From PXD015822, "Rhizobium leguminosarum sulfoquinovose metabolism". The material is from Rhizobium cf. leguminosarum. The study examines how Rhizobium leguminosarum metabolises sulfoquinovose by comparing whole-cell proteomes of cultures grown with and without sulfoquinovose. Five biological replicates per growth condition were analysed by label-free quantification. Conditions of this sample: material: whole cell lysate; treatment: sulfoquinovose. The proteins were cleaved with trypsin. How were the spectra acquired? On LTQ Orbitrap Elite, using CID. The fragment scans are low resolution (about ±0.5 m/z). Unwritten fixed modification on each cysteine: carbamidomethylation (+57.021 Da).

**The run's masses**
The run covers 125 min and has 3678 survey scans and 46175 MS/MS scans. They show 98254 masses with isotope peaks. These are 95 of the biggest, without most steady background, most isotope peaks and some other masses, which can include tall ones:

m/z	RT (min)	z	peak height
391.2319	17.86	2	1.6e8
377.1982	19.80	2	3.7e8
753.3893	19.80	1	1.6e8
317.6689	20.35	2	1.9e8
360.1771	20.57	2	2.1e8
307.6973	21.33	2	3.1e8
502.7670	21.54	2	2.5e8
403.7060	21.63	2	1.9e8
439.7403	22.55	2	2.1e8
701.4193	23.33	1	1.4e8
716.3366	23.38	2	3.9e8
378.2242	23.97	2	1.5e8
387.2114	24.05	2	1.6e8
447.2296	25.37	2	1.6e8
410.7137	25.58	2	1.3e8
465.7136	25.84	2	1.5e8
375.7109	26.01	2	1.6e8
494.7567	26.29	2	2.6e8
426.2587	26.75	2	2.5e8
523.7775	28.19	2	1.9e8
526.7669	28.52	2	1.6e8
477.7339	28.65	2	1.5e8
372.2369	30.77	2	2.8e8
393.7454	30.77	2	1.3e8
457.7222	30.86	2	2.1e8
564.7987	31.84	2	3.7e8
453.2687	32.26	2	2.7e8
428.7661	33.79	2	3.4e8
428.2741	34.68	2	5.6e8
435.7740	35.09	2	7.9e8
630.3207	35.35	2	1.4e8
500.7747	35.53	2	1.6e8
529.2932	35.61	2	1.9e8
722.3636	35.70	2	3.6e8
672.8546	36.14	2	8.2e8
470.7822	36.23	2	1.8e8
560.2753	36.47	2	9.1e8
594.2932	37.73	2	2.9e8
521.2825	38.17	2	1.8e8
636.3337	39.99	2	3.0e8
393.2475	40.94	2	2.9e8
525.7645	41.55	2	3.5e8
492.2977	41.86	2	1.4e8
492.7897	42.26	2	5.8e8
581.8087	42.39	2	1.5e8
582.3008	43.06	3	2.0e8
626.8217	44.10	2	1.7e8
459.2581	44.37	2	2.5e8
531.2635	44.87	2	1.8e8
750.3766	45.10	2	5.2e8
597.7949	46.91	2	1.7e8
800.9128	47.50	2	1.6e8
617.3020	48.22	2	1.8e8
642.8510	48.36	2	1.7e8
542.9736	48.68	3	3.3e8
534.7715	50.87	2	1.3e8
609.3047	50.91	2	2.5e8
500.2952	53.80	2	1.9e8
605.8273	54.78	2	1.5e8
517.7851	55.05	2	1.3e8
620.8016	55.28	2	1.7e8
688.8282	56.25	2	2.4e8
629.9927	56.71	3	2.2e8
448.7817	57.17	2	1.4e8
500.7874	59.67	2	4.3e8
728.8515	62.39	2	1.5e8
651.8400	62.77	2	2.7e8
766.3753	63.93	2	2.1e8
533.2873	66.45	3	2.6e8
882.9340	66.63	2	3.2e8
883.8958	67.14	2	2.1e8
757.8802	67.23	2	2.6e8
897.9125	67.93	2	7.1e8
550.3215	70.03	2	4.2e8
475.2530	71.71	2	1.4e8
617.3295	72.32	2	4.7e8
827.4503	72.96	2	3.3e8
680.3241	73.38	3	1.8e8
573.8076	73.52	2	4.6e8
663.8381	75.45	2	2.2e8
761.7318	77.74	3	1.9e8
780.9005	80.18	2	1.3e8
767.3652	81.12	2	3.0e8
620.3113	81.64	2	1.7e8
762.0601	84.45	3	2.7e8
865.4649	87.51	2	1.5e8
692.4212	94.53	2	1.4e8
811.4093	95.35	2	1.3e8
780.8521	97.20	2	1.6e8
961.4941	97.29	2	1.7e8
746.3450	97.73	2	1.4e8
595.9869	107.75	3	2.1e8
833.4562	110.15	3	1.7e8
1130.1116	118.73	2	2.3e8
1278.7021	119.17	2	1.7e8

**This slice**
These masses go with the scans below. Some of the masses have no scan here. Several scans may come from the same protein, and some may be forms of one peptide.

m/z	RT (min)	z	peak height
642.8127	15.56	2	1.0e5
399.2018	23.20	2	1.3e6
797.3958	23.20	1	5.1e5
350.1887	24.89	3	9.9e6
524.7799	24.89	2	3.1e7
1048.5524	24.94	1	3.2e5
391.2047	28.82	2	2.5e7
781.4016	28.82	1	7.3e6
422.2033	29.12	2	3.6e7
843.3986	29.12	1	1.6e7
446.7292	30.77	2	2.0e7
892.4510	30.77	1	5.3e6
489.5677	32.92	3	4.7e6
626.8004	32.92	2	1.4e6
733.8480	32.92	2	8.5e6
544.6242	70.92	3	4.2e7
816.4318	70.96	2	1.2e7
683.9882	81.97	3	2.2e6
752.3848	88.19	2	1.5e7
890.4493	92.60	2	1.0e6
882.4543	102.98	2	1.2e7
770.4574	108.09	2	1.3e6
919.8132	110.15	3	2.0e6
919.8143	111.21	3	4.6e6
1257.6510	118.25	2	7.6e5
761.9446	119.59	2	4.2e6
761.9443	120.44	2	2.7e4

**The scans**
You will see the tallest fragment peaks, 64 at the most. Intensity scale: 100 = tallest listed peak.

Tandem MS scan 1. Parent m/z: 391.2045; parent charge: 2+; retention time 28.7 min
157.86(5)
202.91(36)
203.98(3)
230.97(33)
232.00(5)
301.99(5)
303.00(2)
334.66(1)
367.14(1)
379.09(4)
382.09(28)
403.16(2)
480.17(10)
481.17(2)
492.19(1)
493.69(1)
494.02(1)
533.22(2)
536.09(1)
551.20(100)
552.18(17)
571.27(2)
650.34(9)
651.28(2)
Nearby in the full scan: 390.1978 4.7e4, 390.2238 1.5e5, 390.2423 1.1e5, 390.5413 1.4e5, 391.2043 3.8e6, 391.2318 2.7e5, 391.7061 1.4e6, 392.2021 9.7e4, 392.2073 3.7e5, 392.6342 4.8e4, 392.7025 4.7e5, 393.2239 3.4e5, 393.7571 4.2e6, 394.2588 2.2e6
Assigned peaks: {"157.86": "y1-NH3", "202.91": "a2", "230.97": "b2", "301.99": "b3", "379.09": "y3", "382.09": "prec-H2O++", "480.17": "y4", "481.17": "y4 iso1", "533.22": "y5-H2O", "551.20": "y5", "552.18": "y5 iso1", "650.34": "y6", "651.28": "y6 iso1"}
Sequence: MVATFGR
Match confidence: firm
Protein: Small ribosomal subunit protein uS4 (rpsD, B5ZRF1, Rhizobium leguminosarum)

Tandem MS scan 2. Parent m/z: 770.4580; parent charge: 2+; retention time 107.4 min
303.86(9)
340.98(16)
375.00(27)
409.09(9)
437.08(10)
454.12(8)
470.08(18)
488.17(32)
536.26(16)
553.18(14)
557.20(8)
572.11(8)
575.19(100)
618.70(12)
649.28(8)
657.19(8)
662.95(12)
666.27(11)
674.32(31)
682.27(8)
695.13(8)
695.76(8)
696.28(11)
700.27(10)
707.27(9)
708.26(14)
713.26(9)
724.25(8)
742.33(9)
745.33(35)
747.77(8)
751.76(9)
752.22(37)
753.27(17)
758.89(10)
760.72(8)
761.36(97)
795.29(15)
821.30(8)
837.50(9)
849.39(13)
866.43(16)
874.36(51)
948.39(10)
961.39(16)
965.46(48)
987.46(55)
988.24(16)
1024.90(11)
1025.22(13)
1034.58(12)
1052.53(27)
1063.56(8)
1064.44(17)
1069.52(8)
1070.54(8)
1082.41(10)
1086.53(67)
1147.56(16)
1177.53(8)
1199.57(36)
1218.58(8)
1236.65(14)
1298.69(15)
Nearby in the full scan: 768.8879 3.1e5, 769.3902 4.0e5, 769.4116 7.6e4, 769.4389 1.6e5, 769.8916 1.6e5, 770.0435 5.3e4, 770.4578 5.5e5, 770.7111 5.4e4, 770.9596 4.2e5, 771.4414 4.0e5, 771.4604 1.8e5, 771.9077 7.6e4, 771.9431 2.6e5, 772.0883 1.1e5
Assigned peaks: {"340.98": "b3", "375.00": "y3", "437.08": "b4-NH3", "454.12": "b4", "488.17": "y4", "536.26": "b5-NH3", "553.18": "b5", "557.20": "y5-H2O", "575.19": "y5", "649.28": "b6-NH3", "666.27": "b6", "674.32": "y6", "745.33": "y7", "761.36": "prec-H2O++", "795.29": "b7", "849.39": "b8-NH3", "866.43": "b8", "874.36": "y8", "948.39": "b9-NH3", "965.46": "b9", "987.46": "y9", "1034.58": "b10-H2O", "1052.53": "b10", "1069.52": "y10-NH3", "1086.53": "y10", "1147.56": "b11-H2O", "1199.57": "y11", "1218.58": "b12-H2O", "1236.65": "b12", "1298.69": "y12"}
Sequence: QLVIVLEAVSLAER
Match confidence: firm
Protein: Small ribosomal subunit protein uS4 (rpsD, B5ZRF1, Rhizobium leguminosarum)

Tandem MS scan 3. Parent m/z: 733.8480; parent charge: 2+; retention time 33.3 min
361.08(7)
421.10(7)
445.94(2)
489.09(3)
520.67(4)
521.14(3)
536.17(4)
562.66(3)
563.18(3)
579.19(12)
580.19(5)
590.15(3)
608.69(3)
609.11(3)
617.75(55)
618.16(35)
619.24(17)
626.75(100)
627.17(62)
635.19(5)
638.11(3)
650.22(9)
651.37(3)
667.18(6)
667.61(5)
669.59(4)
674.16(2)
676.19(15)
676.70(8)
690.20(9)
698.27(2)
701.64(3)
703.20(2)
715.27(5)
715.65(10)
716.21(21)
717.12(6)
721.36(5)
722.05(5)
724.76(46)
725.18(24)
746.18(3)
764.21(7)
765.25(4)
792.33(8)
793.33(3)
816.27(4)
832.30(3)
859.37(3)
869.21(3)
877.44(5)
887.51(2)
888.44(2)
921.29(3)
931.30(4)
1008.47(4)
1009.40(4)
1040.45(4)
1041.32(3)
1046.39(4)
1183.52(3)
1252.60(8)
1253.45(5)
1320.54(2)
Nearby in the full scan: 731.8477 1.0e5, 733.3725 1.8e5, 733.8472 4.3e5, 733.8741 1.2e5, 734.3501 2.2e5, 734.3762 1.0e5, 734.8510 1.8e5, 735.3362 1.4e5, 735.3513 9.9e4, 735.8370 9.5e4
Assigned peaks: {"421.10": "y3", "536.17": "y4", "590.15": "b5", "617.75": "y10-H2O++", "626.75": "y10++", "635.19": "y5", "676.19": "y11++", "703.20": "b6", "724.76": "prec-H2O++", "764.21": "y6", "765.25": "y6 iso1", "832.30": "b7", "859.37": "y7-H2O", "877.44": "y7", "931.30": "b8", "1040.45": "y8", "1041.32": "y8 iso1", "1046.39": "b9", "1183.52": "b10", "1252.60": "y10", "1253.45": "y10 iso1", "1320.54": "b11"}
Sequence: DVPDYIEVDHHK
Match confidence: firm
Protein: a variant or close relative of Small ribosomal subunit protein uS4 (rpsD, B5ZRF1, Rhizobium leguminosarum)

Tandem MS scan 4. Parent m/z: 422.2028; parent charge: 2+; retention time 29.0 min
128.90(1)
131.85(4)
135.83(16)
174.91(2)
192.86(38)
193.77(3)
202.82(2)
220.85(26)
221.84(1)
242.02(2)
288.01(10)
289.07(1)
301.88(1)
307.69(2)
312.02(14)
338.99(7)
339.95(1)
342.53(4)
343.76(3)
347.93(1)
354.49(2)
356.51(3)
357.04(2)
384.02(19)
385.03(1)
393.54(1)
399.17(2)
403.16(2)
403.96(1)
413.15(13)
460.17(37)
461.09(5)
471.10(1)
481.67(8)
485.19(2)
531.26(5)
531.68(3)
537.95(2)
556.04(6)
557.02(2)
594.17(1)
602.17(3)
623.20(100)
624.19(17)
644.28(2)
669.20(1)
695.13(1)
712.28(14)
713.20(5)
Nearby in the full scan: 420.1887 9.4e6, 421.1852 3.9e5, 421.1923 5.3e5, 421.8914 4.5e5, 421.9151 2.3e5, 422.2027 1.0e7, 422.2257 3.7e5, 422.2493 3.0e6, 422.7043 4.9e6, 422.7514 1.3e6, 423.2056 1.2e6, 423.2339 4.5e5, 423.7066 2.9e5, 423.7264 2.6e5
Assigned peaks: {"135.83": "Imm-Y", "192.86": "a2", "220.85": "b2", "288.01": "y2", "312.02": "y5++", "384.02": "b3", "385.03": "b3 iso1", "413.15": "prec-H2O++", "460.17": "y4", "461.09": "y4 iso1", "556.04": "b5", "557.02": "b5 iso1", "623.20": "y5", "624.19": "y5 iso1"}
Sequence: GYYGDLR
Match confidence: firm
Protein: Small ribosomal subunit protein uS4 (rpsD, B5ZRF1, Rhizobium leguminosarum)

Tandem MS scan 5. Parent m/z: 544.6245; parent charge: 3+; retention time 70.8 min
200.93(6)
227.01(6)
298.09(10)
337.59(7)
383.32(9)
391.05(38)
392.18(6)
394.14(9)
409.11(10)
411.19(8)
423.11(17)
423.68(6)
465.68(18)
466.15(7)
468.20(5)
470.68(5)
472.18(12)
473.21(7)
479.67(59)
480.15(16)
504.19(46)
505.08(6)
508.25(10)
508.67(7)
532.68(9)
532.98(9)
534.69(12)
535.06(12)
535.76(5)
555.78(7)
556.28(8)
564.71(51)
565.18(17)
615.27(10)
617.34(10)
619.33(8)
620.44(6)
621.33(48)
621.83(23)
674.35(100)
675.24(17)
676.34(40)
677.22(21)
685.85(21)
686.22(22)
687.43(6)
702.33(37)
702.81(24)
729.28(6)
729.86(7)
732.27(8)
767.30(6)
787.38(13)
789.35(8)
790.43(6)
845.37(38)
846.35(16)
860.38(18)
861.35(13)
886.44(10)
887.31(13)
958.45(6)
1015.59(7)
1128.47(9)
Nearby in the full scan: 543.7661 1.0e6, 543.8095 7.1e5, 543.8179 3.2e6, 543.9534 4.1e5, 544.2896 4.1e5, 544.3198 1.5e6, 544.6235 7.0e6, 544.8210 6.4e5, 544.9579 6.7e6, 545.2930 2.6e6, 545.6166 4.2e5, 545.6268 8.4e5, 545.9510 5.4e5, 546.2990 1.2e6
Assigned peaks: {"337.59": "y6++", "391.05": "y3", "392.18": "y3 iso1", "394.14": "y7++", "423.11": "b8++", "470.68": "b9-H2O++", "472.18": "b5-NH3", "479.67": "b9++", "504.19": "y4", "505.08": "y4 iso1", "508.67": "b10++", "555.78": "b11-H2O++", "564.71": "b11++", "617.34": "y5", "621.33": "b12++", "674.35": "y6", "675.24": "y6 iso1", "686.22": "b13++", "729.28": "b14++", "732.27": "b7", "787.38": "y7", "845.37": "b8", "846.35": "b8 iso1", "958.45": "b9", "1128.47": "b11"}
Sequence: KGDTSENLIGLLESR
Match confidence: firm
Protein: Small ribosomal subunit protein uS4 (rpsD, B5ZRF1, Rhizobium leguminosarum)

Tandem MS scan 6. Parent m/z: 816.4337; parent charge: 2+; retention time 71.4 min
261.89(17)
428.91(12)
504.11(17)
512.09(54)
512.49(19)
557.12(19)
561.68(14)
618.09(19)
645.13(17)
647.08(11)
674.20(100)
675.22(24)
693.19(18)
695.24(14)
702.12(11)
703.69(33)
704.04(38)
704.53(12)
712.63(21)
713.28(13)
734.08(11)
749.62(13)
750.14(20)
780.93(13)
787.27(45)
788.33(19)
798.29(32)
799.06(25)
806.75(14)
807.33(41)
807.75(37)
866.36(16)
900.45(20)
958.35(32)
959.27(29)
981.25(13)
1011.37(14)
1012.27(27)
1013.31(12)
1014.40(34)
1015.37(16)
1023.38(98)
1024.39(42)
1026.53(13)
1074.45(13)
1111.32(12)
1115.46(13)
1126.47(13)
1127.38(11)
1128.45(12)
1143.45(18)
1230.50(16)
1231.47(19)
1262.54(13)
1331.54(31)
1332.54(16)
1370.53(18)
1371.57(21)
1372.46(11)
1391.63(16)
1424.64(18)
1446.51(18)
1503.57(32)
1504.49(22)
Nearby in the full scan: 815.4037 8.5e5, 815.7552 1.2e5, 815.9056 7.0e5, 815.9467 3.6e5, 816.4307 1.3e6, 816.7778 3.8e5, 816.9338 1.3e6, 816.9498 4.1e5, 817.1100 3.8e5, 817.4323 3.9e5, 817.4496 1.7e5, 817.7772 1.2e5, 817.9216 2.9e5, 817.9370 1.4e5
The same neutral mass as scan 5, in a different charge state. Shared peaks include that scan's b9, b11, y4, y6 and y7.
Assigned peaks: {"261.89": "y2", "504.11": "y4", "618.09": "b6", "674.20": "y6", "675.22": "y6 iso1", "787.27": "y7", "788.33": "y7 iso1", "807.33": "prec-H2O++", "900.45": "y8", "958.35": "b9", "1014.40": "y9", "1111.32": "b11-NH3", "1126.47": "y10-NH3", "1127.38": "y10-NH3 iso1", "1128.45": "b11", "1143.45": "y10", "1230.50": "y11", "1331.54": "y12", "1332.54": "y12 iso1", "1370.53": "b13", "1446.51": "y13", "1503.57": "y14", "1504.49": "y14 iso1"}
Sequence: KGDTSENLIGLLESR
Match confidence: firm
Protein: Small ribosomal subunit protein uS4 (rpsD, B5ZRF1, Rhizobium leguminosarum)

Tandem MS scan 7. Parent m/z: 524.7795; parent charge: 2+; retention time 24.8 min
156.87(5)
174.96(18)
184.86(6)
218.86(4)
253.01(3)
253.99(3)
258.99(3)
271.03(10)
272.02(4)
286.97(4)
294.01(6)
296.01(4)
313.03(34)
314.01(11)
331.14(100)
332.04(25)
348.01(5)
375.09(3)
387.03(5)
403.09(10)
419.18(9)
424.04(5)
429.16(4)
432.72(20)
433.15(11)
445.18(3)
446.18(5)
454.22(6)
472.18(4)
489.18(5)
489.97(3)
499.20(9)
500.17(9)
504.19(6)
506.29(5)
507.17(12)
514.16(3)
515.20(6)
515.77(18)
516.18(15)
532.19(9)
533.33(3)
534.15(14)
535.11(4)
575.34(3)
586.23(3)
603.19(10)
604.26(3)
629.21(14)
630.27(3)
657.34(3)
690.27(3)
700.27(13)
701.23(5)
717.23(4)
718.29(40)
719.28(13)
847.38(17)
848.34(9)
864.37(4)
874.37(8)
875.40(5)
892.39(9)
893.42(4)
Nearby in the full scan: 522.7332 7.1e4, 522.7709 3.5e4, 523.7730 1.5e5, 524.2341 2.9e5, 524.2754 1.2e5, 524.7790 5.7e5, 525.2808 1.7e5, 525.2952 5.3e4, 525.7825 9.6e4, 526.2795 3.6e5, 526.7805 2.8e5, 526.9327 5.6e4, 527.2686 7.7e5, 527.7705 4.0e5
Assigned peaks: {"174.96": "y1", "258.99": "y4++", "313.03": "y2-H2O", "331.14": "y2", "332.04": "b3", "375.09": "a4", "403.09": "b4", "432.72": "y7++", "446.18": "y3", "489.18": "y8++", "499.20": "y4-H2O", "504.19": "a5", "514.16": "b5-H2O", "515.77": "prec-H2O++", "532.19": "b5", "533.33": "b5 iso1", "603.19": "b6", "604.26": "b6 iso1", "629.21": "y5-NH3", "630.27": "y5-NH3 iso1", "690.27": "a7", "700.27": "b7-H2O or y6-NH3", "717.23": "y6", "718.29": "b7", "719.28": "b7 iso1", "847.38": "y7-NH3", "848.34": "y7-NH3 iso1", "864.37": "y7", "874.37": "b8", "875.40": "b8 iso1"}
Sequence: AIFAEADRR
Match confidence: firm
Protein: Small ribosomal subunit protein uS4 (rpsD, B5ZRF1, Rhizobium leguminosarum)

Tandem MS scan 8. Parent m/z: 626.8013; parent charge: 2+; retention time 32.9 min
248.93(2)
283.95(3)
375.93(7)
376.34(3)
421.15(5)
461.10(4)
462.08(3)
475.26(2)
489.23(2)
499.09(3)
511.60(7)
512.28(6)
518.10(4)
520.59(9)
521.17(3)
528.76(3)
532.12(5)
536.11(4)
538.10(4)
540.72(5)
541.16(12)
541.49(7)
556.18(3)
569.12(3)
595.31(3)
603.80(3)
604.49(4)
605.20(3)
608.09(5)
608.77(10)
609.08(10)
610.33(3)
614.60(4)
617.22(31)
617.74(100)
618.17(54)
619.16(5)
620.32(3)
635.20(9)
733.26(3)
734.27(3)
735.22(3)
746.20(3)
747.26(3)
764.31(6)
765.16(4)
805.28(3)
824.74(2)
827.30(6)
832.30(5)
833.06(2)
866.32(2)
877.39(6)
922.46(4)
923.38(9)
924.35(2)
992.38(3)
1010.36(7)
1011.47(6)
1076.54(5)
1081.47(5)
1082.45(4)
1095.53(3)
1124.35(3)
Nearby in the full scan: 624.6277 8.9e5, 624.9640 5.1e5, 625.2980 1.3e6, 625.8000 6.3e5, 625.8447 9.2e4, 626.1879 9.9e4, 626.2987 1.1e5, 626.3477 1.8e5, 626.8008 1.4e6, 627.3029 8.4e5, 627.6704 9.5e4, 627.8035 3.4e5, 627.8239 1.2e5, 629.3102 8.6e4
Against scan 3, the neutral mass is about 214.09 Da lighter. The two peak together, so the shorter may have broken off the longer in the ion source. Shared peaks include scan 3's y3, y4, y5, y6 and y7. Shifted by that mass: that scan's b6 to 489.23 (b4 here), b9 to 832.30 (b7 here).
Assigned peaks: {"421.15": "y3", "461.10": "a4", "489.23": "b4", "520.59": "y8++", "536.11": "y4", "617.74": "prec-H2O++", "635.20": "y5", "746.20": "y6-H2O", "764.31": "y6", "765.16": "y6 iso1", "832.30": "b7", "877.39": "y7"}
Sequence: PDYIEVDHHK
Match confidence: firm
Protein: a variant or close relative of Small ribosomal subunit protein uS4 (rpsD, B5ZRF1, Rhizobium leguminosarum)

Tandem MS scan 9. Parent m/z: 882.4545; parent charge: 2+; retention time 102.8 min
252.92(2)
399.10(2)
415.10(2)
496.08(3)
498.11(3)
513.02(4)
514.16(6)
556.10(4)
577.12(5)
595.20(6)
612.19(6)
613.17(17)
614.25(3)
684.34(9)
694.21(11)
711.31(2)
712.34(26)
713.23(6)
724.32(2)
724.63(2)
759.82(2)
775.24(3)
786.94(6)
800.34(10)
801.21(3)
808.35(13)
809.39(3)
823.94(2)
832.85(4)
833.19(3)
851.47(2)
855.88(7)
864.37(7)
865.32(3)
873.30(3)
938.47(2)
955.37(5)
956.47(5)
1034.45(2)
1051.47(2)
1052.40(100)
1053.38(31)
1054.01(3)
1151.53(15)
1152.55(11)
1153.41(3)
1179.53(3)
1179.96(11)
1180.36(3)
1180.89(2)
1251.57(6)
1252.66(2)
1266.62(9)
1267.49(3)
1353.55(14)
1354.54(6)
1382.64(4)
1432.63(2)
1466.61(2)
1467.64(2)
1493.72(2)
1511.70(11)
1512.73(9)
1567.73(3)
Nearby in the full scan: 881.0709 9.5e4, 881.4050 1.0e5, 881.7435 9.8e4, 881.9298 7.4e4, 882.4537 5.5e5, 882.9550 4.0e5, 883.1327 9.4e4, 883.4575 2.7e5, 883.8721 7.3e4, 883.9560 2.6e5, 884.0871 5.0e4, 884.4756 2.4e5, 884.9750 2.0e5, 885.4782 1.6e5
Assigned peaks: {"252.92": "y2", "496.08": "y4-NH3", "498.11": "b5", "513.02": "y4", "595.20": "b6-H2O", "612.19": "y5", "613.17": "b6", "614.25": "b6 iso1", "684.34": "a7", "694.21": "b7-H2O or y6-NH3", "711.31": "y6", "712.34": "b7", "713.23": "b7 iso1", "808.35": "y7", "809.39": "b8", "832.85": "y15++", "938.47": "b9-H2O", "955.37": "y8", "956.47": "b9", "1034.45": "y9-H2O", "1052.40": "y9", "1151.53": "y10", "1251.57": "b12", "1252.66": "b12 iso1", "1266.62": "y11", "1267.49": "y11 iso1", "1353.55": "y12", "1354.54": "y12 iso1", "1382.64": "b13", "1466.61": "y13", "1467.64": "y13 iso1", "1493.72": "b14-H2O", "1511.70": "b14", "1512.73": "b14 iso1", "1567.73": "y14"}
Sequence: VPTLSDVPFPVVMEPH
Match confidence: firm
Protein: Small ribosomal subunit protein uS4 (rpsD, B5ZRF1, Rhizobium leguminosarum)

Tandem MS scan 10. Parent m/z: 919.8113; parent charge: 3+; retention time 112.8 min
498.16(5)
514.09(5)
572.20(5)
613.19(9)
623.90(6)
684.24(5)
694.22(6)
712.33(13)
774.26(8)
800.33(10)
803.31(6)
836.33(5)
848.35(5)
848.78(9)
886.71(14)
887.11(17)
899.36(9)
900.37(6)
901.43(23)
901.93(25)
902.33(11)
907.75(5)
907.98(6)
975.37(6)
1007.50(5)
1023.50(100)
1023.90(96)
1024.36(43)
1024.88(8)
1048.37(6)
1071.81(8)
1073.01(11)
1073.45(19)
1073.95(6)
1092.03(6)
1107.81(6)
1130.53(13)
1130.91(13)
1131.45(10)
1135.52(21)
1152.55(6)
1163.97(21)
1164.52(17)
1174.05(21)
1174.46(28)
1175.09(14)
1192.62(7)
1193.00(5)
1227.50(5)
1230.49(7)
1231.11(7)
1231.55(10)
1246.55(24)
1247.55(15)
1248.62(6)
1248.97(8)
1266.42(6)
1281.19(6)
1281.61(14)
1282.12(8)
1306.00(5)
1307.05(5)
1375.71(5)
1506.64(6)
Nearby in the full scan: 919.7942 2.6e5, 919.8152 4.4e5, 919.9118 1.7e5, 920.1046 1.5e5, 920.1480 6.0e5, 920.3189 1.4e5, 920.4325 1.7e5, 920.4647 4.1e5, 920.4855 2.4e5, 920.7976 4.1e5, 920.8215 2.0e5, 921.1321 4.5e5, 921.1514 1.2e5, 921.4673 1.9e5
Compared with scan 9, this peptide measures about 993.52 Da heavier. Shared peaks include scan 9's b5, b6 and b7. Shifted by that mass: scan 9's y2 to 1246.55 (y10 here), y4 to 1506.64 (y12 here).
Assigned peaks: {"498.16": "b5", "572.20": "y4", "613.19": "b6", "623.90": "y10++", "712.33": "b7", "800.33": "y6", "803.31": "y13++", "887.11": "y23+++", "899.36": "y7", "900.37": "y7 iso1", "901.93": "y15++", "1023.50": "y17++", "1073.45": "y18++", "1130.53": "y19++", "1152.55": "b11", "1174.46": "y20++", "1230.49": "y21++", "1246.55": "y10", "1247.55": "y10 iso1", "1248.97": "b22++", "1281.61": "y22++", "1375.71": "y11", "1506.64": "y12"}
Sequence: VPTLSDVPFPVVMEPHLVVEFYSR
Match confidence: firm
Protein: Small ribosomal subunit protein uS4 (rpsD, B5ZRF1, Rhizobium leguminosarum)

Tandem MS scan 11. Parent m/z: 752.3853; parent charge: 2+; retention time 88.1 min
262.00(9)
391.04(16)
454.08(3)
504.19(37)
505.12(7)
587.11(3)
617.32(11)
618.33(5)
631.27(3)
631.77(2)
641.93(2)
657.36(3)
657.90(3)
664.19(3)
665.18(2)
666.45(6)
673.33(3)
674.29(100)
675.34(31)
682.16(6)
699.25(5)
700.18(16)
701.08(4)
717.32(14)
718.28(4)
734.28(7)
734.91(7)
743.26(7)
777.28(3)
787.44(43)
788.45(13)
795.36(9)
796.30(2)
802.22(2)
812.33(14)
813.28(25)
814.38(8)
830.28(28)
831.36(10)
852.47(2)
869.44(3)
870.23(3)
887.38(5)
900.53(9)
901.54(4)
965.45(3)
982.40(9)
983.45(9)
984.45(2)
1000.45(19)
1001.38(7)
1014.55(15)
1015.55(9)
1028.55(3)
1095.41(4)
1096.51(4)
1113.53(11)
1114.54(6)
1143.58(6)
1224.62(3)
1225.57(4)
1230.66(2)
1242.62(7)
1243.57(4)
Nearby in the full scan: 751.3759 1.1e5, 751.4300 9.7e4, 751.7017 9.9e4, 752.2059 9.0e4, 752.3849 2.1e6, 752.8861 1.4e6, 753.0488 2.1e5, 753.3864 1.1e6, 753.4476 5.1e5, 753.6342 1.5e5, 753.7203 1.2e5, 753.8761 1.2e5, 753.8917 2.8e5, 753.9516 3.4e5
Compared with scan 5, the neutral mass is about 128.10 Da lighter. The peaks in common include scan 5's y3, y4, y5, y6 and y7. Moved by the same mass: scan 5's b8 to 717.32 (b7 here), b9 to 830.28 (b8 here), b11 to 1000.45 (b10 here).
Assigned peaks: {"262.00": "y2", "391.04": "y3", "504.19": "y4", "505.12": "y4 iso1", "587.11": "b6-NH3", "617.32": "y5", "618.33": "y5 iso1", "666.45": "y12++", "674.29": "y6", "675.34": "y6 iso1", "699.25": "b7-H2O", "700.18": "b7-NH3", "701.08": "b7-NH3 iso1", "717.32": "b7", "718.28": "b7 iso1", "787.44": "y7", "788.45": "y7 iso1", "812.33": "b8-H2O", "813.28": "b8-NH3", "814.38": "b8-NH3 iso1", "830.28": "b8", "831.36": "b8 iso1", "869.44": "b9-H2O", "887.38": "b9", "900.53": "y8", "901.54": "y8 iso1", "982.40": "b10-H2O", "983.45": "b10-NH3", "984.45": "b10-NH3 iso1", "1000.45": "b10", "1001.38": "b10 iso1", "1014.55": "y9", "1015.55": "y9 iso1", "1096.51": "b11-NH3", "1113.53": "b11", "1114.54": "b11 iso1", "1143.58": "y10", "1224.62": "b12-H2O", "1225.57": "b12-NH3", "1230.66": "y11", "1242.62": "b12", "1243.57": "b12 iso1"}
Sequence: GDTSENLIGLLESR
Match confidence: firm
Protein: Small ribosomal subunit protein uS4 (rpsD, B5ZRF1, Rhizobium leguminosarum)

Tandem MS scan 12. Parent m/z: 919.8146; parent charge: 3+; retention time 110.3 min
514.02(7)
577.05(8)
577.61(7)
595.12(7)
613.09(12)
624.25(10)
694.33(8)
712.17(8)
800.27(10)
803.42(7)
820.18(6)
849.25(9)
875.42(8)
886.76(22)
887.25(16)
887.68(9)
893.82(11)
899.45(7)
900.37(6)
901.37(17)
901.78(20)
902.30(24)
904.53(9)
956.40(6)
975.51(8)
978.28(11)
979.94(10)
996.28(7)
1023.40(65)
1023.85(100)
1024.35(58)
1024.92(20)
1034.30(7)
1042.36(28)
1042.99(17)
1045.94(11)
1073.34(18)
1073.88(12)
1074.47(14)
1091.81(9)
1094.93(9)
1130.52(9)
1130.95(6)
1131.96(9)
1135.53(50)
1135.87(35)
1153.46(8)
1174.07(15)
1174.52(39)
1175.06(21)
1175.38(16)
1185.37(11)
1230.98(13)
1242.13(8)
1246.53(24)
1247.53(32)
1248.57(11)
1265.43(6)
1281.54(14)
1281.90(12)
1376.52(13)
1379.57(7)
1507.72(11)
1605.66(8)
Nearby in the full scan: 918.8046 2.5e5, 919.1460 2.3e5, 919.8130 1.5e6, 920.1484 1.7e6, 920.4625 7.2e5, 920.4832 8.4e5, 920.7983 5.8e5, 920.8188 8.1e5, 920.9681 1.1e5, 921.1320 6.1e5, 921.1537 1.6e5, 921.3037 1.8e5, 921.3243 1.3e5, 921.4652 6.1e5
Same precursor as scan 10, but 3 min earlier. Shared peaks include that scan's y13++, y15++, y17++, y18++, y19++, y20++, y21++ and y22++.
Assigned peaks: {"694.33": "b7-H2O", "800.27": "y6", "803.42": "y13++", "899.45": "y7", "901.78": "y15++", "956.40": "b9", "979.94": "b18++", "1023.85": "y17++", "1073.34": "y18++", "1130.52": "y19++", "1174.52": "y20++", "1230.98": "y21++", "1246.53": "y10", "1281.54": "y22++", "1605.66": "y13"}
Sequence: VPTLSDVPFPVVMEPHLVVEFYSR
Match confidence: firm
Protein: Small ribosomal subunit protein uS4 (rpsD, B5ZRF1, Rhizobium leguminosarum)

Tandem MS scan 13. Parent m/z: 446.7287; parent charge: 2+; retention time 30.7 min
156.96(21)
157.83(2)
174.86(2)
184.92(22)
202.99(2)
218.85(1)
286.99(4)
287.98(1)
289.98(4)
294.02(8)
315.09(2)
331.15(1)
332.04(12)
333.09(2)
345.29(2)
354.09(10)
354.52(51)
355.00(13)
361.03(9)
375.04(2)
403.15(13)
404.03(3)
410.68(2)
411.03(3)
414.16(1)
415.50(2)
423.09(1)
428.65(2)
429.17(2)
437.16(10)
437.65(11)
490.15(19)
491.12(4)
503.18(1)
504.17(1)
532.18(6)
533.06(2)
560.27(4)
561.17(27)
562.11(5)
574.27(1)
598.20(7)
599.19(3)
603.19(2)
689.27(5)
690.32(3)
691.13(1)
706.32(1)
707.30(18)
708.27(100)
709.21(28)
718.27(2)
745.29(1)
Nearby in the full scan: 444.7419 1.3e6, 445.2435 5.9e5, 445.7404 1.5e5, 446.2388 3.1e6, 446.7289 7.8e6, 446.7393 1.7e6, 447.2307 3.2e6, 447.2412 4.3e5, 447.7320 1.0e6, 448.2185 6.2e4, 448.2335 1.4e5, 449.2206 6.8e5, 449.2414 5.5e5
Relative to scan 7, the neutral mass is about 156.10 Da lighter. Shared peaks include scan 7's b3, b4, b5, b6 and b7. Shifted by that mass, divided by the ion's charge: scan 7's y3 to 289.98 (y2 here), y6 to 561.17 (y5 here), y7 to 708.27 (y6 here), y7++ to 354.52 (y6++ here), y8++ to 411.03 (y7++ here).
Assigned peaks: {"156.96": "a2 or y1-H2O", "184.92": "b2", "289.98": "y2", "315.09": "b3-NH3", "332.04": "b3", "354.52": "y6++", "361.03": "y3", "403.15": "b4", "404.03": "b4 iso1", "411.03": "y7++", "437.65": "prec-H2O++", "490.15": "y4", "491.12": "y4 iso1", "532.18": "b5", "533.06": "b5 iso1", "561.17": "y5", "562.11": "y5 iso1", "603.19": "b6", "708.27": "y6", "709.21": "y6 iso1", "718.27": "b7"}
Sequence: AIFAEADR
Match confidence: firm
Protein: Small ribosomal subunit protein uS4 (rpsD, B5ZRF1, Rhizobium leguminosarum)

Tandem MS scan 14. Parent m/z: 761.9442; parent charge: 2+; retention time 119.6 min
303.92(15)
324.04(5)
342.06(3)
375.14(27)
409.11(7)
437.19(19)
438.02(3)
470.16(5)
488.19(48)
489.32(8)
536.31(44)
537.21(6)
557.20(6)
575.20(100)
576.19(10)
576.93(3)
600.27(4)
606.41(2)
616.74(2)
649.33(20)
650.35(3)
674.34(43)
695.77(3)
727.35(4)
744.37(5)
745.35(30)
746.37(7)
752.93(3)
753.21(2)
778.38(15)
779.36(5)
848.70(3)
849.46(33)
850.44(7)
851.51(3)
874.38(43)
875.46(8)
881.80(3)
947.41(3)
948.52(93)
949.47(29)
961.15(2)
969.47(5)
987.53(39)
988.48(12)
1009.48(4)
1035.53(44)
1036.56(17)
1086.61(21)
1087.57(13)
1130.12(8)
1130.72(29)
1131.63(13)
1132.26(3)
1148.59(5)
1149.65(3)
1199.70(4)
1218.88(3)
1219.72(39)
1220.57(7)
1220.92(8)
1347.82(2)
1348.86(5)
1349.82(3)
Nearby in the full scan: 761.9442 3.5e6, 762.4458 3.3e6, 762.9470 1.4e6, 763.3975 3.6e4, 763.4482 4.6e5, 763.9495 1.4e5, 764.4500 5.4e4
Against scan 2, this peptide measures about 17.03 Da lighter. Shared peaks include that scan's y4, y5, y6, y7, y8, y9, y10 and y11. Moved by the same mass: scan 2's b3 to 324.04, b4 to 437.19, b5 to 536.31, b6 to 649.33, b7 to 778.38.
Assigned peaks: {"303.92": "y2", "324.04": "b3", "375.14": "y3", "437.19": "b4", "438.02": "b4 iso1", "470.16": "y4-H2O", "488.19": "y4", "489.32": "y4 iso1", "536.31": "b5", "537.21": "b5 iso1", "557.20": "y5-H2O", "575.20": "y5", "576.19": "y5 iso1", "600.27": "y11++", "649.33": "b6", "650.35": "b6 iso1", "674.34": "y6", "727.35": "y7-H2O", "745.35": "y7", "746.37": "y7 iso1", "752.93": "prec-H2O++", "778.38": "b7", "779.36": "b7 iso1", "849.46": "b8", "850.44": "b8 iso1", "874.38": "y8", "875.46": "y8 iso1", "948.52": "b9", "949.47": "b9 iso1", "969.47": "y9-H2O", "987.53": "y9", "988.48": "y9 iso1", "1035.53": "b10", "1036.56": "b10 iso1", "1086.61": "y10", "1087.57": "y10 iso1", "1130.72": "b11-H2O", "1148.59": "b11", "1149.65": "b11 iso1", "1199.70": "y11", "1219.72": "b12", "1220.57": "b12 iso1"}
Sequence: (pyro)-QLVIVLEAVSLAER
Match confidence: firm
Protein: Small ribosomal subunit protein uS4 (rpsD, B5ZRF1, Rhizobium leguminosarum)

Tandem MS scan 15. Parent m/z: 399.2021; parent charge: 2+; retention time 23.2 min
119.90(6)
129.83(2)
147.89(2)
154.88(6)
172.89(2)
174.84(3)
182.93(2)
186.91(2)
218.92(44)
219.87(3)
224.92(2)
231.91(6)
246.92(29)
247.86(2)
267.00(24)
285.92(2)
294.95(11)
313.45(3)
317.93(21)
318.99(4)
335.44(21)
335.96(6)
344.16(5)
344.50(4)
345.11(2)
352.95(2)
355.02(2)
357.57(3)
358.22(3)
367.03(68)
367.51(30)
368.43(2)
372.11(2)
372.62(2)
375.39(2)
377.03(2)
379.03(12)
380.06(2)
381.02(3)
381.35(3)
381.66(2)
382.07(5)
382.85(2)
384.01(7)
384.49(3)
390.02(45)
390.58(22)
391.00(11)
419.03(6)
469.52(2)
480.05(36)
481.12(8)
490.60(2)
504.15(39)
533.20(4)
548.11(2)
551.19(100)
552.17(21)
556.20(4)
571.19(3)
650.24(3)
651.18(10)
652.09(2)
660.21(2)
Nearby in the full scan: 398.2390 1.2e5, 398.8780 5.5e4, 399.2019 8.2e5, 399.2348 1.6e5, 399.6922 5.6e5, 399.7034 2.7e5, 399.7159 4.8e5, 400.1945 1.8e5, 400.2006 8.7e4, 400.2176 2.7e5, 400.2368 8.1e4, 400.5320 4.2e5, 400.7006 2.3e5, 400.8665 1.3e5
Against scan 1, this peptide measures about 16.00 Da heavier. Recurring here: scan 1's y3, y4, y5 and y6. Shifted by that mass: that scan's b2 to 246.92, b3 to 317.93.
Assigned peaks: {"174.84": "y1", "218.92": "a2", "231.91": "y2", "246.92": "b2", "267.00": "y5-H2O++", "317.93": "b3", "379.03": "y3", "380.06": "y3 iso1", "390.02": "prec-H2O++", "419.03": "b4", "480.05": "y4", "481.12": "y4 iso1", "533.20": "y5-H2O", "551.19": "y5", "552.17": "y5 iso1", "650.24": "y6"}
Sequence: M(ox)VATFGR
Match confidence: firm
Protein: Small ribosomal subunit protein uS4 (rpsD, B5ZRF1, Rhizobium leguminosarum)

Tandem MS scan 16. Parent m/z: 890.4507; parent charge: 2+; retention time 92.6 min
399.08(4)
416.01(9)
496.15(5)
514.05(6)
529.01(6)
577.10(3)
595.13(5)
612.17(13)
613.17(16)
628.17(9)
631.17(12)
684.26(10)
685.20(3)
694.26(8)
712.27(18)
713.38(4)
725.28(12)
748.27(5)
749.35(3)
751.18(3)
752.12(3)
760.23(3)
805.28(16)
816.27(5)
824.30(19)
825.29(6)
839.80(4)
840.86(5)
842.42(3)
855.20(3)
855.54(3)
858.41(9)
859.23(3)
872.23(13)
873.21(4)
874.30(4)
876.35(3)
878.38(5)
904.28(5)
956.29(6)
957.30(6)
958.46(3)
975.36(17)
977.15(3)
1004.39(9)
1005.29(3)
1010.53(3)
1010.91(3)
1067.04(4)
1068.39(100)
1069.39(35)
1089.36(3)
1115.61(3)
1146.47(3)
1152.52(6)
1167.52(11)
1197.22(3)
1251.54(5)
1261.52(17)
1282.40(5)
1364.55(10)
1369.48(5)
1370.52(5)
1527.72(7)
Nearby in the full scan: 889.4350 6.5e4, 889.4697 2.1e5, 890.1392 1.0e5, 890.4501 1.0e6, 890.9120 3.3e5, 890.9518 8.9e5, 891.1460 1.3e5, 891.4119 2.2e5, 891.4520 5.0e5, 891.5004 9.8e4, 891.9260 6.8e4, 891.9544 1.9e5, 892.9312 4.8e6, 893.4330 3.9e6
Against scan 9, this peptide measures about 15.99 Da heavier. Recurring here: that scan's b6, b7, b9 and b12. Moved by the same mass: that scan's b14 to 1527.72, y4 to 529.01, y5 to 628.17, y7 to 824.30, y9 to 1068.39.
Assigned peaks: {"529.01": "y4", "595.13": "b6-H2O", "613.17": "b6", "628.17": "y5", "684.26": "a7", "694.26": "b7-H2O", "712.27": "b7", "713.38": "b7 iso1", "824.30": "y7", "825.29": "y7 iso1", "840.86": "y15++", "956.29": "b9", "1068.39": "y9", "1069.39": "y9 iso1", "1152.52": "b11", "1167.52": "y10", "1251.54": "b12", "1369.48": "y12", "1370.52": "y12 iso1", "1527.72": "b14"}
Sequence: VPTLSDVPFPVVM(ox)EPH
Match confidence: firm
Protein: Small ribosomal subunit protein uS4 (rpsD, B5ZRF1, Rhizobium leguminosarum)

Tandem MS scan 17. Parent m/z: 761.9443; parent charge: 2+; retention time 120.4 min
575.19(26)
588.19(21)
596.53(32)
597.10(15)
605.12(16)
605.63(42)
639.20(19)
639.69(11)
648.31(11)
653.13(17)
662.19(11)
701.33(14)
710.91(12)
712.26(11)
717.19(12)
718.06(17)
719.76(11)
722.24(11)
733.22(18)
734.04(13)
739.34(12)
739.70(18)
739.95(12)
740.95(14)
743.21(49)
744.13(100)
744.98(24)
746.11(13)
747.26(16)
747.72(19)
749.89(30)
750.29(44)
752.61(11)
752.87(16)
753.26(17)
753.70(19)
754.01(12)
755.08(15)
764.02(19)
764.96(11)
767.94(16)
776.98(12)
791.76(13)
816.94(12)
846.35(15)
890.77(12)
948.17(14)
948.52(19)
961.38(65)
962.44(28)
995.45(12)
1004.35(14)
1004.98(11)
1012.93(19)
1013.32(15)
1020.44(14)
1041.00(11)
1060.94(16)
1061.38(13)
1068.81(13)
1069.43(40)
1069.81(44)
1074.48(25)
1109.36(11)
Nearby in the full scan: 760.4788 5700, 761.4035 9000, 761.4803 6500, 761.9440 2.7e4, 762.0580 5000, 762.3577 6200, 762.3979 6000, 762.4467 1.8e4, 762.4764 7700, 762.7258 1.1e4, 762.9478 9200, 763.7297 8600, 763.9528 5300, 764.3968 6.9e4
Assigned peaks: {"575.19": "y5", "752.87": "prec-H2O++", "948.52": "b9"}
Sequence: (pyro)-QLVIVLEAVSLAER
Match confidence: tentative
Protein: Small ribosomal subunit protein uS4 (rpsD, B5ZRF1, Rhizobium leguminosarum), if the peptide is right

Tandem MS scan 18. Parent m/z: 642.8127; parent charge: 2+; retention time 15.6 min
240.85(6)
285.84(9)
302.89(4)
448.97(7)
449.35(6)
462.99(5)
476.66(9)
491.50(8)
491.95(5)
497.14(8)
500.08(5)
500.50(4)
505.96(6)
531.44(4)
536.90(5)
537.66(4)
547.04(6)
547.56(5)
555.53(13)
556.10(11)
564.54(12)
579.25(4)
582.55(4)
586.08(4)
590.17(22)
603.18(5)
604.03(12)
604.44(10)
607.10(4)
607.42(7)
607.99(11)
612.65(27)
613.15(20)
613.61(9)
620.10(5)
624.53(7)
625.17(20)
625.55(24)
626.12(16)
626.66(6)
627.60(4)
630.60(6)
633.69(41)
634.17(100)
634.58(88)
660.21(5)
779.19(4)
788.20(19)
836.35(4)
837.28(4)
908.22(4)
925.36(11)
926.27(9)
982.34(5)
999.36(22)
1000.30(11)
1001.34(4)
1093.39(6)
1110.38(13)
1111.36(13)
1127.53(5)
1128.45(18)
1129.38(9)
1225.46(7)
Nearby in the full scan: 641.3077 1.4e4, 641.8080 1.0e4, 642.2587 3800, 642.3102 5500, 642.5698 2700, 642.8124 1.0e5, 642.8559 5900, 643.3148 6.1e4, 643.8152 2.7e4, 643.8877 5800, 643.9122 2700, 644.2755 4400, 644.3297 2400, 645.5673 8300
Assigned peaks: {"448.97": "b3", "497.14": "y4", "586.08": "b5-NH3", "603.18": "b5", "625.17": "y5", "634.17": "prec-H2O++", "634.58": "prec-NH3++", "660.21": "b6", "788.20": "b7", "836.35": "y8", "908.22": "b8-NH3", "925.36": "b8", "999.36": "y9", "1000.30": "y9 iso1", "1093.39": "b10-NH3", "1110.38": "b10", "1128.45": "y10", "1129.38": "y10 iso1"}
Sequence: REYGPGQHGQR
Match confidence: firm
Protein: Small ribosomal subunit protein uS4 (rpsD, B5ZRF1, Rhizobium leguminosarum)

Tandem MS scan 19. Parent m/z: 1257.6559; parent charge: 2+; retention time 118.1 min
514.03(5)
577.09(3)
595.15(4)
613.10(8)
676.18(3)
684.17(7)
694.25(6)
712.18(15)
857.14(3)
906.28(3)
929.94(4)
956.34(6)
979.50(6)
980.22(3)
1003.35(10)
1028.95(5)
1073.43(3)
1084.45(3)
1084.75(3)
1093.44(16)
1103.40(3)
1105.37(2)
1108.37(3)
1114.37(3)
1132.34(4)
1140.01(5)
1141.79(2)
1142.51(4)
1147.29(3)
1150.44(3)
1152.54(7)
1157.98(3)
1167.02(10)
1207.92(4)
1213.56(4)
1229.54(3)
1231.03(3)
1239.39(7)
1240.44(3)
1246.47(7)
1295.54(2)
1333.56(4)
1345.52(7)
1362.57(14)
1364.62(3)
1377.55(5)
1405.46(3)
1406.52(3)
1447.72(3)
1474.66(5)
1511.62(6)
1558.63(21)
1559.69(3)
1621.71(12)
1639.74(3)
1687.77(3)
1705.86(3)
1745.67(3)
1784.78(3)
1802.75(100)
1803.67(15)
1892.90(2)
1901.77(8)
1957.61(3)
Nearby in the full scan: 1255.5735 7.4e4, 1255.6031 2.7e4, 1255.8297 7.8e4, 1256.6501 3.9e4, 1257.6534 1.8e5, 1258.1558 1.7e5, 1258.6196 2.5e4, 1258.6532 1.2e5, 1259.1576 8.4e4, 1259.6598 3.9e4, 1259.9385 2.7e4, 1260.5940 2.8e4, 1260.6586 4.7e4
Against scan 10, this peptide measures about 243.11 Da lighter. Shared peaks include that scan's b6, b7 and b11. Moved by the same mass: that scan's y10 to 1003.35 (y8 here), y11 to 1132.34 (y9 here).
Assigned peaks: {"595.15": "b6-H2O", "613.10": "b6", "684.17": "a7", "694.25": "b7-H2O", "712.18": "b7", "906.28": "y7", "956.34": "b9", "1003.35": "y8", "1093.44": "b20++", "1114.37": "y9-H2O", "1132.34": "y9", "1152.54": "b11", "1167.02": "b21++", "1207.92": "y21++", "1246.47": "y10-NH3", "1362.57": "y11", "1364.62": "b13-H2O", "1511.62": "b14", "1558.63": "y13", "1559.69": "y13 iso1", "1687.77": "y14-H2O", "1705.86": "y14", "1745.67": "b16", "1784.78": "y15-H2O", "1802.75": "y15", "1803.67": "y15 iso1", "1901.77": "y16"}
Sequence: VPTLSDVPFPVVMEPHLVVEFY
Match confidence: firm
Protein: Small ribosomal subunit protein uS4 (rpsD, B5ZRF1, Rhizobium leguminosarum)

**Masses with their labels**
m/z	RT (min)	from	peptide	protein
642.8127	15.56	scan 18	REYGPGQHGQR	rpsD
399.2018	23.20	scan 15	M(ox)VATFGR	rpsD
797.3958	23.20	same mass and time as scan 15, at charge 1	M(ox)VATFGR	rpsD
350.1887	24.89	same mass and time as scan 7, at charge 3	AIFAEADRR	rpsD
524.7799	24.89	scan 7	AIFAEADRR	rpsD
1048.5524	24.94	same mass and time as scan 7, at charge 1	AIFAEADRR	rpsD
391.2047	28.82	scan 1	MVATFGR	rpsD
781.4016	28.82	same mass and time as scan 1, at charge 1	MVATFGR	rpsD
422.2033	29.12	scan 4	GYYGDLR	rpsD
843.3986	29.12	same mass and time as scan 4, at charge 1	GYYGDLR	rpsD
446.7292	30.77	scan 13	AIFAEADR	rpsD
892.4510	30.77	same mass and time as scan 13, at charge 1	AIFAEADR	rpsD
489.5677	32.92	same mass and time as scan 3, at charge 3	DVPDYIEVDHHK	a variant or close relative of rpsD
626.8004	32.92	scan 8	PDYIEVDHHK	a variant or close relative of rpsD
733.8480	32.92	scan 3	DVPDYIEVDHHK	a variant or close relative of rpsD
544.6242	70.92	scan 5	KGDTSENLIGLLESR	rpsD
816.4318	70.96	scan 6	KGDTSENLIGLLESR	rpsD
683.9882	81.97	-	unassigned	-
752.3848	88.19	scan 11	GDTSENLIGLLESR	rpsD
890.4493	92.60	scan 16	VPTLSDVPFPVVM(ox)EPH	rpsD
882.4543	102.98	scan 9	VPTLSDVPFPVVMEPH	rpsD
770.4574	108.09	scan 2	QLVIVLEAVSLAER	rpsD
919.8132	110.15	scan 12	VPTLSDVPFPVVMEPHLVVEFYSR	rpsD
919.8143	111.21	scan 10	VPTLSDVPFPVVMEPHLVVEFYSR	rpsD
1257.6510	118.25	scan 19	VPTLSDVPFPVVMEPHLVVEFY	rpsD
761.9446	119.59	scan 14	(pyro)-QLVIVLEAVSLAER	rpsD
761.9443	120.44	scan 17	(pyro)-QLVIVLEAVSLAER (uncertain)	rpsD, if the peptide is right

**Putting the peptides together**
- Scans 1, 2, 3, 4, 5, 6, 7, 8, 9, 10, 11, 12, 13, 14, 15, 16, 18 and 19: 13 peptides of Small ribosomal subunit protein uS4 (rpsD, B5ZRF1, Rhizobium leguminosarum) or of its close relatives. Scan 17 may belong here too.